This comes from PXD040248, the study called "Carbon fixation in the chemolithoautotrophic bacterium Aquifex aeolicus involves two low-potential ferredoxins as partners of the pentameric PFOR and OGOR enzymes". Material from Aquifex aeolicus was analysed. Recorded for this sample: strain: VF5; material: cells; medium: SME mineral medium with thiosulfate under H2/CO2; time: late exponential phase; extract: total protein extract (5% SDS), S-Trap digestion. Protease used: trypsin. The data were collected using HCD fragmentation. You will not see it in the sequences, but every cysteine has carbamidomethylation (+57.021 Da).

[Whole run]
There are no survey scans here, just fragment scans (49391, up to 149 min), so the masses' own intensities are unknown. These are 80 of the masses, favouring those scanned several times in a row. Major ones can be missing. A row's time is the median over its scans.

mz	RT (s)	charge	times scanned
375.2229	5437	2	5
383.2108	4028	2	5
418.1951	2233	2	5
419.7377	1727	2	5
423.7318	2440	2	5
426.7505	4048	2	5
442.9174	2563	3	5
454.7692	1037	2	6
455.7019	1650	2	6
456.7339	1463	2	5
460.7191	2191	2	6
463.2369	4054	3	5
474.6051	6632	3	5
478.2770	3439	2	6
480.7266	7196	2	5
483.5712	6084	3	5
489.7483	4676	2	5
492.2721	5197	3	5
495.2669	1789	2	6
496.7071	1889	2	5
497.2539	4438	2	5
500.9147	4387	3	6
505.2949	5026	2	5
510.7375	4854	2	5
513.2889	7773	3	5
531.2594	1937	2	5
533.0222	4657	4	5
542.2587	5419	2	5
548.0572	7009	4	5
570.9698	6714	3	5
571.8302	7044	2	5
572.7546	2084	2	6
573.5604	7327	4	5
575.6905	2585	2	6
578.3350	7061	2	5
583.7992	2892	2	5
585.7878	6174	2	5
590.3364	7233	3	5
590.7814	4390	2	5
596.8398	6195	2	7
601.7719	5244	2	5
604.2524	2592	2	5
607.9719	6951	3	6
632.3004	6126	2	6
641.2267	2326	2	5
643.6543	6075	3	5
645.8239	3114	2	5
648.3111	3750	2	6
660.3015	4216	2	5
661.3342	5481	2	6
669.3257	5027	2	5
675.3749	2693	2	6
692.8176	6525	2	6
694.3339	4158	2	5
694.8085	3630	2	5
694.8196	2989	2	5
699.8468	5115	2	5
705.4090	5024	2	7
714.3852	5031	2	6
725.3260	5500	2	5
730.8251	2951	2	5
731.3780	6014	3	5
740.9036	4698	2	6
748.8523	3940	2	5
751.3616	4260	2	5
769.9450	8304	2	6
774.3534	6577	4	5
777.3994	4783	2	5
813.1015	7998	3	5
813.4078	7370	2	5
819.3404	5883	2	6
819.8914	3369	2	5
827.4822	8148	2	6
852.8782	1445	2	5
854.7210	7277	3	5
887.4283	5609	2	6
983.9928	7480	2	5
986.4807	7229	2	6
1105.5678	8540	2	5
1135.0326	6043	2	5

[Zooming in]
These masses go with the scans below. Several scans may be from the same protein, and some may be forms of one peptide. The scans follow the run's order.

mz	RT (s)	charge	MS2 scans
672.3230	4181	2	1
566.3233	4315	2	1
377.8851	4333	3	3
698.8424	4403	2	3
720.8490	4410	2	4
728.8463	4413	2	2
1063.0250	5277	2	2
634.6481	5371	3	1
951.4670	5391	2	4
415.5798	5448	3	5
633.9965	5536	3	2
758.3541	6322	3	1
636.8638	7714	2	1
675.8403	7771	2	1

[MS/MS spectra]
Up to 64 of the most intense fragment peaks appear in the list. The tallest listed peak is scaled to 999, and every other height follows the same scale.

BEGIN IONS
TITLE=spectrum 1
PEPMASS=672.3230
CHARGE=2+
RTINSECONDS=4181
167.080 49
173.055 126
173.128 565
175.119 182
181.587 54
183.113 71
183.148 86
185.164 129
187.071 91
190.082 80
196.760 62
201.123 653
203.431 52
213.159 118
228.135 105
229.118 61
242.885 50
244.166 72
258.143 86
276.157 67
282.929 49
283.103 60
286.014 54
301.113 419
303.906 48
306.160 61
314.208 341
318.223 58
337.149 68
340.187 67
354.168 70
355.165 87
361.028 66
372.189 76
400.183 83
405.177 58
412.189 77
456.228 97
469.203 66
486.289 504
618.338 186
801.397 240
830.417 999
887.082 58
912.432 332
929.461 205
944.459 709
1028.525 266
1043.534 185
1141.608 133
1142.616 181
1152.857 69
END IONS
Call: GDQVNPDQAIMR [0.99]
Source protein: Pyruvate carboxylase c-terminal domain (pycA, O67484)
Peak assignments: 175.119 -> y1 | 306.160 -> y2 | 618.338 -> y5 | 830.417 -> y7 | 944.459 -> y8 | 1043.534 -> y9 | 173.055 -> b2 | 301.113 -> b3 | 400.183 -> b4 | 283.103 -> b3-H2O | 372.189 -> a4

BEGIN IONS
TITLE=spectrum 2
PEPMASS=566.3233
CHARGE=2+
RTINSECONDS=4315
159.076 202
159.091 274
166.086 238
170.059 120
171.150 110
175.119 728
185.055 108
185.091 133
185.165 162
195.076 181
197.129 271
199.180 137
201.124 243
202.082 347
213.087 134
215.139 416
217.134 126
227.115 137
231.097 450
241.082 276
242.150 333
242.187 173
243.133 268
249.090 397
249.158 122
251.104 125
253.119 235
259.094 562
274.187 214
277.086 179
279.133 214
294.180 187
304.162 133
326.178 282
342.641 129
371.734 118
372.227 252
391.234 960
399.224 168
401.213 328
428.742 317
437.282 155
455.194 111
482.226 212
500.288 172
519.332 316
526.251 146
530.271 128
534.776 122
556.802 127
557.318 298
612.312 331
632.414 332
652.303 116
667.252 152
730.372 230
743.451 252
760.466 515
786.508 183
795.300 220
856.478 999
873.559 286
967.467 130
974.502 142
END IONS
Call: EEIQLKPFK [0.99]
Source protein: Pyruvate carboxylase c-terminal domain (pycA, O67484)
Peak assignments: 294.180 -> y2 | 391.234 -> y3 | 519.332 -> y4 | 632.414 -> y5 | 760.466 -> y6 | 873.559 -> y7 | 437.282 -> y7(2+) | 259.094 -> b2 | 743.451 -> y6-NH3 | 372.227 -> y6-NH3(2+) | 241.082 -> b2-H2O | 482.226 -> b4-H2O | 231.097 -> a2 | 557.318 -> prec-H2O(2+)

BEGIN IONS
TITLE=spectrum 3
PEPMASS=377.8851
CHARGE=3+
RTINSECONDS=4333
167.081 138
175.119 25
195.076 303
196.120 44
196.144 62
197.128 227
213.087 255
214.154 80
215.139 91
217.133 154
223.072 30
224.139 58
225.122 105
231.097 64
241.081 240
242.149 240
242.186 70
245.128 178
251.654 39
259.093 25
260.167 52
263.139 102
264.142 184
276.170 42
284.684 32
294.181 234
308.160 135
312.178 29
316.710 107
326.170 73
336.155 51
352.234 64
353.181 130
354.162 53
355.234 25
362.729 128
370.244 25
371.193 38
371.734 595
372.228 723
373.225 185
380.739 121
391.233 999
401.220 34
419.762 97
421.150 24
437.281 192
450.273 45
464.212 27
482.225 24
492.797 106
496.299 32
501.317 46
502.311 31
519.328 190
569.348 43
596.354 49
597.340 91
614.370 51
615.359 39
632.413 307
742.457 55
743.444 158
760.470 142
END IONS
The same neutral mass as scan 2, in a different charge state and at about the same time. The peaks in common include that scan's b2, y2, y3, y4, y5, y6 and y7(2+).
Call: EEIQLKPFK [0.99]
Source protein: Pyruvate carboxylase c-terminal domain (pycA, O67484)
Peak assignments: 294.181 -> y2 | 391.233 -> y3 | 196.120 -> y3(2+) | 519.328 -> y4 | 260.167 -> y4(2+) | 632.413 -> y5 | 316.710 -> y5(2+) | 760.470 -> y6 | 380.739 -> y6(2+) | 437.281 -> y7(2+) | 259.093 -> b2 | 276.170 -> y2-H2O | 373.225 -> y3-H2O | 501.317 -> y4-H2O | 251.654 -> y4-NH3(2+) | 743.444 -> y6-NH3 | 372.228 -> y6-NH3(2+) | 492.797 -> y8-H2O(2+) | 241.081 -> b2-H2O | 354.162 -> b3-H2O | 482.225 -> b4-H2O | 231.097 -> a2 | 214.154 -> int IQ-CO | 217.133 -> int PF-CO | 242.149 -> int IQ | 242.186 -> int LK | 245.128 -> int PF | 353.181 -> int EIQ-H2O | 355.234 -> int IQL | 370.244 -> int QLK | 371.193 -> int EIQ

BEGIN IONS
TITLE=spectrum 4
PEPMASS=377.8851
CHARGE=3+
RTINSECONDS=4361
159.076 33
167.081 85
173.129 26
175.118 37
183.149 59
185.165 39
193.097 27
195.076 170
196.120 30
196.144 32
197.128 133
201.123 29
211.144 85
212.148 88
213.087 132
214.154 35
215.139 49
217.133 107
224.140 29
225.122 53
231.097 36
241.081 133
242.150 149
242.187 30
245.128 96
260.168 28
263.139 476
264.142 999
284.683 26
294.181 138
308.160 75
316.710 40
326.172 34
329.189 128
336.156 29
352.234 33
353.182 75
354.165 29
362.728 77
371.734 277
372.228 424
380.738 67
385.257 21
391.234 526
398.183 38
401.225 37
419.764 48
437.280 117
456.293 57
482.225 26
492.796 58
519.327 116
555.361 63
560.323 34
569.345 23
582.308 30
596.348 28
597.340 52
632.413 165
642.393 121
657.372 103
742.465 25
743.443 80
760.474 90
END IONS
Same precursor as scan 3 and at about the same time. Shared peaks include scan 3's y3(2+), y4, y4(2+), y5, y5(2+), y6, y6(2+) and y7(2+).
Call: EEIQLKPFK [0.99]
Source protein: Pyruvate carboxylase c-terminal domain (pycA, O67484)
Peak assignments: 294.181 -> y2 | 391.234 -> y3 | 196.120 -> y3(2+) | 519.327 -> y4 | 260.168 -> y4(2+) | 632.413 -> y5 | 316.710 -> y5(2+) | 760.474 -> y6 | 380.738 -> y6(2+) | 437.280 -> y7(2+) | 743.443 -> y6-NH3 | 372.228 -> y6-NH3(2+) | 492.796 -> y8-H2O(2+) | 241.081 -> b2-H2O | 354.165 -> b3-H2O | 482.225 -> b4-H2O | 231.097 -> a2

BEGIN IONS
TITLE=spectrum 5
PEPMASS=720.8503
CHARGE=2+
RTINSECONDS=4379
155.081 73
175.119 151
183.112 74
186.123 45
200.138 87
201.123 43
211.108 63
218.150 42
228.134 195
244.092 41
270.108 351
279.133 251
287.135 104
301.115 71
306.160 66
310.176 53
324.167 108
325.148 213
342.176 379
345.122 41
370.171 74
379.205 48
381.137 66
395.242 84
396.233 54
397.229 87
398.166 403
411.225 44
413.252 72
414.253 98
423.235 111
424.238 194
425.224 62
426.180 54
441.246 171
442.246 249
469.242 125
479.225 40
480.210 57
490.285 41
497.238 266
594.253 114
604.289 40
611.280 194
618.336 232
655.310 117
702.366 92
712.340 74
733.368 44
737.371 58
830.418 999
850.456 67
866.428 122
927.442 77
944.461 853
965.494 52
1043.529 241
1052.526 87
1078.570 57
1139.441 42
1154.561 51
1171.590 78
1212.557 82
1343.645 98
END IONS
Against scan 1, this peptide measures about 97.05 Da heavier. Shared peaks include scan 1's y1, y2, y5, y7, y8 and y9. Moved by the same mass: scan 1's b2 to 270.108 (b3 here), b3 to 398.166 (b4 here), b4 to 497.238 (b5 here).
Call: PGDQVNPDQAIMR [0.99]
Source protein: Pyruvate carboxylase c-terminal domain (pycA, O67484)
Peak assignments: 175.119 -> y1 | 306.160 -> y2 | 490.285 -> y4 | 618.336 -> y5 | 733.368 -> y6 | 830.418 -> y7 | 944.461 -> y8 | 1043.529 -> y9 | 1171.590 -> y10 | 1343.645 -> y12 | 155.081 -> b2 | 270.108 -> b3 | 398.166 -> b4 | 497.238 -> b5 | 611.280 -> b6 | 927.442 -> y8-NH3 | 1154.561 -> y10-NH3 | 381.137 -> b4-NH3 | 479.225 -> b5-H2O | 480.210 -> b5-NH3 | 594.253 -> b6-NH3 | 370.171 -> a4 | 469.242 -> a5 | 712.340 -> prec-NH3(2+) | 200.138 -> int QV-CO | 228.134 -> int QV | 244.092 -> int DQ | 301.115 -> int GDQ | 342.176 -> int QVN

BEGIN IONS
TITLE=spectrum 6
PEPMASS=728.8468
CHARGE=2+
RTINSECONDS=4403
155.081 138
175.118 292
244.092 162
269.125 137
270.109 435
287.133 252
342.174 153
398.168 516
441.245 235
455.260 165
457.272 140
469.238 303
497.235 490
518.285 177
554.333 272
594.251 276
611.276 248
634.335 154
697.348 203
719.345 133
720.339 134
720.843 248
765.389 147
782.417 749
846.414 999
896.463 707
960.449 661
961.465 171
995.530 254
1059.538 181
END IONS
Relative to scan 5, the neutral mass is about 15.99 Da heavier. Shared peaks include that scan's b2, b3, b4, b5, b6 and y1. Shifted by that mass: scan 5's y5 to 634.335, y7 to 846.414, y8 to 960.449, y9 to 1059.538.
Call: PGDQVNPDQAIM(ox)R [0.99]
Source protein: Pyruvate carboxylase c-terminal domain (pycA, O67484)
Peak assignments: 175.118 -> y1 | 634.335 -> y5 | 846.414 -> y7 | 960.449 -> y8 | 1059.538 -> y9 | 155.081 -> b2 | 270.109 -> b3 | 398.168 -> b4 | 497.235 -> b5 | 611.276 -> b6 | 782.417 -> y7-CH4SO | 896.463 -> y8-CH4SO | 995.530 -> y9-CH4SO | 594.251 -> b6-NH3 | 469.238 -> a5 | 720.339 -> prec-NH3(2+) | 244.092 -> int DQ

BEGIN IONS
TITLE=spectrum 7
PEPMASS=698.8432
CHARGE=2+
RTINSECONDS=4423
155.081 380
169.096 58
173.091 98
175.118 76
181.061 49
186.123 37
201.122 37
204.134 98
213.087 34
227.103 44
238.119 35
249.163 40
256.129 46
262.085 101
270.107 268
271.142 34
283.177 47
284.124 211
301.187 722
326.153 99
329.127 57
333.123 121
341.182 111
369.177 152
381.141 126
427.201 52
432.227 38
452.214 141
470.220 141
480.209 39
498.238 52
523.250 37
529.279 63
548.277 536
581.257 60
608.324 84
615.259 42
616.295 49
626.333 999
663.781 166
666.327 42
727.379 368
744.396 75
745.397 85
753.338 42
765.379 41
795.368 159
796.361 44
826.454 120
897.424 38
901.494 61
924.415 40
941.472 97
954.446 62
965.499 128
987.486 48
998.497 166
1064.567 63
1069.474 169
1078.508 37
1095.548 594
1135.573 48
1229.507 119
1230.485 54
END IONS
Call: ATEPGDVTPPMPGK [0.99]
Source protein: Pyruvate carboxylase c-terminal domain (pycA, O67484)
Peak assignments: 204.134 -> y2 | 301.187 -> y3 | 432.227 -> y4 | 529.279 -> y5 | 626.333 -> y6 | 727.379 -> y7 | 826.454 -> y8 | 941.472 -> y9 | 998.497 -> y10 | 1095.548 -> y11 | 548.277 -> y11(2+) | 173.091 -> b2 | 186.123 -> y2-H2O | 283.177 -> y3-H2O | 155.081 -> b2-H2O | 284.124 -> b3-H2O | 753.338 -> b8-H2O | 201.122 -> int VT | 227.103 -> int EP | 270.107 -> int PGD | 326.153 -> int PPM | 369.177 -> int PGDV | 427.201 -> int TPPM | 470.220 -> int PGDVT

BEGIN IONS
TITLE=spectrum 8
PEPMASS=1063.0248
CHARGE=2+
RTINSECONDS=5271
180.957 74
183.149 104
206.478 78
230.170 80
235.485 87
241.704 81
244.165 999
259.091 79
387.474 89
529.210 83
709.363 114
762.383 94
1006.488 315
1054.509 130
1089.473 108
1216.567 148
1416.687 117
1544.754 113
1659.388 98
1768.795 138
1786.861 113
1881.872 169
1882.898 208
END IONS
Call: IPQGGGAQTVQSAEEEEGIPK [0.90]
Source protein: Pyruvate carboxylase c-terminal domain (pycA, O67484)
Peak assignments: 244.165 -> y2 | 1216.567 -> y11 | 1416.687 -> y13 | 1544.754 -> y14 | 1786.861 -> y18 | 1006.488 -> y20(2+) | 709.363 -> b8 | 1768.795 -> b18 | 1881.872 -> b19 | 183.149 -> a2 | 1054.509 -> prec-NH3(2+) | 259.091 -> int EE

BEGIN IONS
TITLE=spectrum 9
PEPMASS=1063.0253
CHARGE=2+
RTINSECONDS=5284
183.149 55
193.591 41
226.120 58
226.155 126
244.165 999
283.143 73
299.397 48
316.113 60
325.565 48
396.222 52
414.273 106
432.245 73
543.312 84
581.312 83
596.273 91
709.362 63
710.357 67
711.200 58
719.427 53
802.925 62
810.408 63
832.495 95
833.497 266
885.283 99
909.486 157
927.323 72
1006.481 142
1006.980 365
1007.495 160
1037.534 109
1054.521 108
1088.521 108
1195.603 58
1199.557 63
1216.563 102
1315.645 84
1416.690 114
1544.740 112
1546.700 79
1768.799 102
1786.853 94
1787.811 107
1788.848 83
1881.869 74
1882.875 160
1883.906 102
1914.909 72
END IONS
Same precursor as scan 8 and at about the same time. Recurring here: scan 8's b18, b19, y2, y11, y13, y14, y18 and y20(2+).
Call: IPQGGGAQTVQSAEEEEGIPK [0.99]
Source protein: Pyruvate carboxylase c-terminal domain (pycA, O67484)
Peak assignments: 244.165 -> y2 | 414.273 -> y4 | 543.312 -> y5 | 1088.521 -> y10 | 1216.563 -> y11 | 1315.645 -> y12 | 1416.690 -> y13 | 1544.740 -> y14 | 1786.853 -> y18 | 1914.909 -> y19 | 1006.481 -> y20(2+) | 396.222 -> b4 | 581.312 -> b7 | 709.362 -> b8 | 810.408 -> b9 | 909.486 -> b10 | 1037.534 -> b11 | 1195.603 -> b13 | 1768.799 -> b18 | 1881.869 -> b19 | 226.155 -> y2-H2O | 1199.557 -> y11-NH3 | 183.149 -> a2 | 1054.521 -> prec-NH3(2+) | 226.120 -> int PQ | 283.143 -> int PQG | 316.113 -> int EEG | 1882.875 -> b19+i

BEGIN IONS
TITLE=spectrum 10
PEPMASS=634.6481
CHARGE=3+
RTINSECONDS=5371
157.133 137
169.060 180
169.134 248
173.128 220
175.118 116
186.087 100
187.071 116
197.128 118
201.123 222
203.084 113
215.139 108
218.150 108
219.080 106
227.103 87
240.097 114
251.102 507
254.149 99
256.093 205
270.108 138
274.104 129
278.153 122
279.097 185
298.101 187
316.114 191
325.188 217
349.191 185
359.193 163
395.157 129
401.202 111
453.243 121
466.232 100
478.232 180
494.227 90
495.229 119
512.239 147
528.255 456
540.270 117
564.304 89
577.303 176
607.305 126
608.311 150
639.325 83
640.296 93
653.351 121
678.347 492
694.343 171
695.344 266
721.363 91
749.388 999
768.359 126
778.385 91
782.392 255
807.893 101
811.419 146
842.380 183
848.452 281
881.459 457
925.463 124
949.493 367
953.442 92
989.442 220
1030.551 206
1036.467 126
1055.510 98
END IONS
Call: EGEPVQQGQTVATVEAMK [0.99]
Source protein: Pyruvate carboxylase c-terminal domain (pycA, O67484)
Peak assignments: 278.153 -> y2 | 349.191 -> y3 | 478.232 -> y4 | 577.303 -> y5 | 678.347 -> y6 | 749.388 -> y7 | 848.452 -> y8 | 949.493 -> y9 | 187.071 -> b2 | 316.114 -> b3 | 512.239 -> b5 | 640.296 -> b6 | 768.359 -> b7 | 953.442 -> b9 | 169.060 -> b2-H2O | 298.101 -> b3-H2O | 395.157 -> b4-H2O | 494.227 -> b5-H2O | 1036.467 -> b10-H2O | 325.188 -> int PVQ | 401.202 -> int ATVE | 453.243 -> int PVQQ

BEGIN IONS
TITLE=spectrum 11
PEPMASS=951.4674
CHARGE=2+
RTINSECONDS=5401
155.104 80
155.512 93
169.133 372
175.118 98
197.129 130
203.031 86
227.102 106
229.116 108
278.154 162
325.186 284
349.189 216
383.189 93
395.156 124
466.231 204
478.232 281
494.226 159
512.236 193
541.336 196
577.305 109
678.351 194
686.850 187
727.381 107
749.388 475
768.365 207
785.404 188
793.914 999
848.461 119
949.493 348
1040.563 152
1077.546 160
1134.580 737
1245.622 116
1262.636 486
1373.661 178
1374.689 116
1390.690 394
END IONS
Same neutral mass as scan 10, in a different charge state and at about the same time. Shared peaks include scan 10's y2, y3, y4, y5, y6, y7, y8 and y9.
Call: EGEPVQQGQTVATVEAMK [0.99]
Source protein: Pyruvate carboxylase c-terminal domain (pycA, O67484)
Peak assignments: 278.154 -> y2 | 349.189 -> y3 | 478.232 -> y4 | 577.305 -> y5 | 678.351 -> y6 | 749.388 -> y7 | 848.461 -> y8 | 949.493 -> y9 | 1077.546 -> y10 | 1134.580 -> y11 | 1262.636 -> y12 | 1390.690 -> y13 | 793.914 -> y15(2+) | 512.236 -> b5 | 768.365 -> b7 | 1245.622 -> y12-NH3 | 1373.661 -> y13-NH3 | 686.850 -> y13-H2O(2+) | 785.404 -> y15-NH3(2+) | 395.156 -> b4-H2O | 494.226 -> b5-H2O | 169.133 -> int PV-CO | 197.129 -> int PV | 227.102 -> int EP | 325.186 -> int PVQ | 383.189 -> int GEPV

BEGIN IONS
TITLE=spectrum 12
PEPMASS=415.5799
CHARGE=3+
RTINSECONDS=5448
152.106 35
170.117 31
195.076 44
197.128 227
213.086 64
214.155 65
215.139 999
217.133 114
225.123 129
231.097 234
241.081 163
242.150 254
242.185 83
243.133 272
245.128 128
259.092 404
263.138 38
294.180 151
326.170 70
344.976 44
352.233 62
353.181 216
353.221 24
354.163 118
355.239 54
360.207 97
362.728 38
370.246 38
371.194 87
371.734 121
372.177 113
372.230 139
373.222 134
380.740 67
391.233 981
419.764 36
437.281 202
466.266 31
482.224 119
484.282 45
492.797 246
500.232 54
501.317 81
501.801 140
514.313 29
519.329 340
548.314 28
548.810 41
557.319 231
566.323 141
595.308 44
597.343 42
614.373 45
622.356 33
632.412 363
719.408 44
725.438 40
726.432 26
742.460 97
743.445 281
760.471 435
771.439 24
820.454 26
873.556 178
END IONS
Relative to scan 3, the neutral mass is about 113.08 Da heavier. Shared peaks include that scan's y2, y3, y4, y5, y6, y6(2+) and y7(2+). Moved by the same mass: scan 3's b2 to 372.177 (b3 here).
Call: LEEIQLKPFK [0.99]
Source protein: Pyruvate carboxylase c-terminal domain (pycA, O67484)
Peak assignments: 294.180 -> y2 | 391.233 -> y3 | 519.329 -> y4 | 632.412 -> y5 | 760.471 -> y6 | 380.740 -> y6(2+) | 873.556 -> y7 | 437.281 -> y7(2+) | 501.801 -> y8(2+) | 566.323 -> y9(2+) | 243.133 -> b2 | 372.177 -> b3 | 373.222 -> y3-H2O | 501.317 -> y4-H2O | 743.445 -> y6-NH3 | 372.230 -> y6-NH3(2+) | 492.797 -> y8-H2O(2+) | 557.319 -> y9-H2O(2+) | 225.123 -> b2-H2O | 354.163 -> b3-H2O | 595.308 -> b5-H2O | 215.139 -> a2 | 214.155 -> int IQ-CO | 217.133 -> int PF-CO | 231.097 -> int EE-CO | 241.081 -> int EE-H2O | 242.150 -> int IQ | 242.185 -> int LK | 245.128 -> int PF | 259.092 -> int EE | 353.181 -> int EIQ-H2O | 370.246 -> int QLK | 371.194 -> int EIQ | 500.232 -> int EEIQ

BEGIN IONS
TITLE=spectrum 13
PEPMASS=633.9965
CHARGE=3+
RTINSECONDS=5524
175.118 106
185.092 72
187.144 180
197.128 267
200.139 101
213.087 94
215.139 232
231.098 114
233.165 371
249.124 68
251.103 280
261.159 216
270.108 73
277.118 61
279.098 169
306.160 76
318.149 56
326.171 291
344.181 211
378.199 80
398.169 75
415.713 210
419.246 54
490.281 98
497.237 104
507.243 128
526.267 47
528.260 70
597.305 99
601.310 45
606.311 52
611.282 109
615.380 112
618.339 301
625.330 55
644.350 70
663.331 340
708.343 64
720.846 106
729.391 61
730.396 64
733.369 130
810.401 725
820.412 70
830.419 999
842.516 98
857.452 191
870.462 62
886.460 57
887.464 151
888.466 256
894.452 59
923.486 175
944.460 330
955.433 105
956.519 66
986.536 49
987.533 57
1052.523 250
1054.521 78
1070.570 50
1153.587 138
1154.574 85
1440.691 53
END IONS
Compared with scan 5, the neutral mass is about 459.28 Da heavier. Shared peaks include scan 5's y1, y2, y4, y5, y6, y7 and y8. Moved by the same mass: that scan's b3 to 729.391 (b7 here), b4 to 857.452 (b8 here), b5 to 956.519 (b9 here), b6 to 1070.570 (b10 here).
Call: IFAKPGDQVNPDQAIMR [0.99]
Source protein: Pyruvate carboxylase c-terminal domain (pycA, O67484)
Peak assignments: 175.118 -> y1 | 306.160 -> y2 | 419.246 -> y3 | 490.281 -> y4 | 618.339 -> y5 | 733.369 -> y6 | 830.419 -> y7 | 415.713 -> y7(2+) | 944.460 -> y8 | 1440.691 -> y13 | 720.846 -> y13(2+) | 820.412 -> y15(2+) | 261.159 -> b2 | 729.391 -> b7 | 857.452 -> b8 | 956.519 -> b9 | 1070.570 -> b10 | 601.310 -> y5-NH3 | 1153.587 -> y10-H2O | 1154.574 -> y10-NH3 | 233.165 -> a2 | 270.108 -> int PGD | 398.169 -> int PGDQ | 497.237 -> int PGDQV | 611.282 -> int PGDQVN
Apparently also in the isolation window: ITEIFGVESSGK (2+, m/z 633.83): 215.139 -> b2 | 344.181 -> b3 | 378.199 -> y4 | 507.243 -> y5 | 606.311 -> y6 | 663.331 -> y7 | 810.401 -> y8 | 923.486 -> y9 | 1052.523 -> y10

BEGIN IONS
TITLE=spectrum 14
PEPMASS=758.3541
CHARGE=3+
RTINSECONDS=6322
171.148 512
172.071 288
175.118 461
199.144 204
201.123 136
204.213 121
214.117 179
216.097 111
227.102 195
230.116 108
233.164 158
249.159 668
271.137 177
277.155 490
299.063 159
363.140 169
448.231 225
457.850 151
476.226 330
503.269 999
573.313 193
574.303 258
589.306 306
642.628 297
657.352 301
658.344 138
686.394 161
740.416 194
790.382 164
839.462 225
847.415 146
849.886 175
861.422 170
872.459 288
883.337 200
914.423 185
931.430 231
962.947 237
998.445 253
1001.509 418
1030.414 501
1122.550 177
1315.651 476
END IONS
Call: no peptide assigned

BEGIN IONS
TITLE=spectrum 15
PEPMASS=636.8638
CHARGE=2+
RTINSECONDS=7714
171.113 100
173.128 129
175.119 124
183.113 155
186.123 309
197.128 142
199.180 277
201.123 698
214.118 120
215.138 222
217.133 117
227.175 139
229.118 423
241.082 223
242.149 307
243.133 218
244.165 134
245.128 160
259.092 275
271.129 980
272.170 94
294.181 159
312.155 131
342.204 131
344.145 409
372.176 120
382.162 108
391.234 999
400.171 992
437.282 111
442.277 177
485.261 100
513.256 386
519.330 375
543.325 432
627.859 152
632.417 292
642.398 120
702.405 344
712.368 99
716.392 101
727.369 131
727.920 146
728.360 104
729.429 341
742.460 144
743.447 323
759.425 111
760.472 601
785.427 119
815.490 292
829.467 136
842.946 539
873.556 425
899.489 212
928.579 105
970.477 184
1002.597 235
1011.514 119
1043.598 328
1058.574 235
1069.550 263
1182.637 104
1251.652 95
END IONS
Against scan 12, the neutral mass is about 28.00 Da heavier. Recurring here: that scan's y2, y3, y4, y5, y6, y7 and y7(2+). Moved by the same mass: scan 12's b2 to 271.129, b3 to 400.171.
Call: (fo)-LEEIQLKPFK [0.90]
Source protein: Pyruvate carboxylase c-terminal domain (pycA, O67484)
Peak assignments: 294.181 -> y2 | 391.234 -> y3 | 519.330 -> y4 | 632.417 -> y5 | 760.472 -> y6 | 873.556 -> y7 | 437.282 -> y7(2+) | 1002.597 -> y8 | 271.129 -> b2 | 400.171 -> b3 | 513.256 -> b4 | 743.447 -> y6-NH3 | 382.162 -> b3-H2O | 243.133 -> a2 | 372.176 -> a3 | 485.261 -> a4 | 627.859 -> prec-H2O(2+)

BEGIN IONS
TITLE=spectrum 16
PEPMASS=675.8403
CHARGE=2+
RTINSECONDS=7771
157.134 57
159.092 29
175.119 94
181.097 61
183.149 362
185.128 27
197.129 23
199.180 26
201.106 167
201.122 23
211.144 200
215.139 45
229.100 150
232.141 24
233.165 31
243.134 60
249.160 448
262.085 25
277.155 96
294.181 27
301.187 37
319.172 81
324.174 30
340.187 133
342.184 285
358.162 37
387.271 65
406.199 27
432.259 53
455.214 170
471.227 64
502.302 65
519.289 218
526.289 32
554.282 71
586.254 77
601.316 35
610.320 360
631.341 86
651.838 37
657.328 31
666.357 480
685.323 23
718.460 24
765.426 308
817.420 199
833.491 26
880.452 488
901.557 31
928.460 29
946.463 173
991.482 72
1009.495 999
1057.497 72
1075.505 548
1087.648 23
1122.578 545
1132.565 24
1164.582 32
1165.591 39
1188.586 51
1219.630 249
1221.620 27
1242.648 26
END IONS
Call: unknown
Seems to contain ions of: YIEEWEDLVR (2+, m/z 676.33): 175.119 -> y1 | 277.155 -> b2 | 387.271 -> y3 | 406.199 -> b3 | 502.302 -> y4 | 631.341 -> y5 | 817.420 -> y6 | 946.463 -> y7 | 1075.505 -> y8 | 1188.586 -> y9

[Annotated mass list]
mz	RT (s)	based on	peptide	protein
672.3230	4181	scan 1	GDQVNPDQAIMR	pycA
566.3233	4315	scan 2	EEIQLKPFK	pycA
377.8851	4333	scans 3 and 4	EEIQLKPFK	pycA
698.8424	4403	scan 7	ATEPGDVTPPMPGK	pycA
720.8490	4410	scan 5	PGDQVNPDQAIMR	pycA
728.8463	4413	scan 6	PGDQVNPDQAIM(ox)R	pycA
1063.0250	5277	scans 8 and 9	IPQGGGAQTVQSAEEEEGIPK	pycA
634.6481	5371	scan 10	EGEPVQQGQTVATVEAMK	pycA
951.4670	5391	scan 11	EGEPVQQGQTVATVEAMK	pycA
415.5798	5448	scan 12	LEEIQLKPFK	pycA
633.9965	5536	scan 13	IFAKPGDQVNPDQAIMR	pycA
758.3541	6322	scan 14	unknown	-
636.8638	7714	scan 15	(fo)-LEEIQLKPFK	pycA
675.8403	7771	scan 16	unknown	-

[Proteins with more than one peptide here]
- Scans 1, 2, 3, 4, 5, 6, 7, 8, 9, 10, 11, 12, 13 and 15: 8 peptides of Pyruvate carboxylase c-terminal domain (pycA, O67484). These scans cover residues 541-550, 553-587, 595-612 and 628-644 of its 655 residues.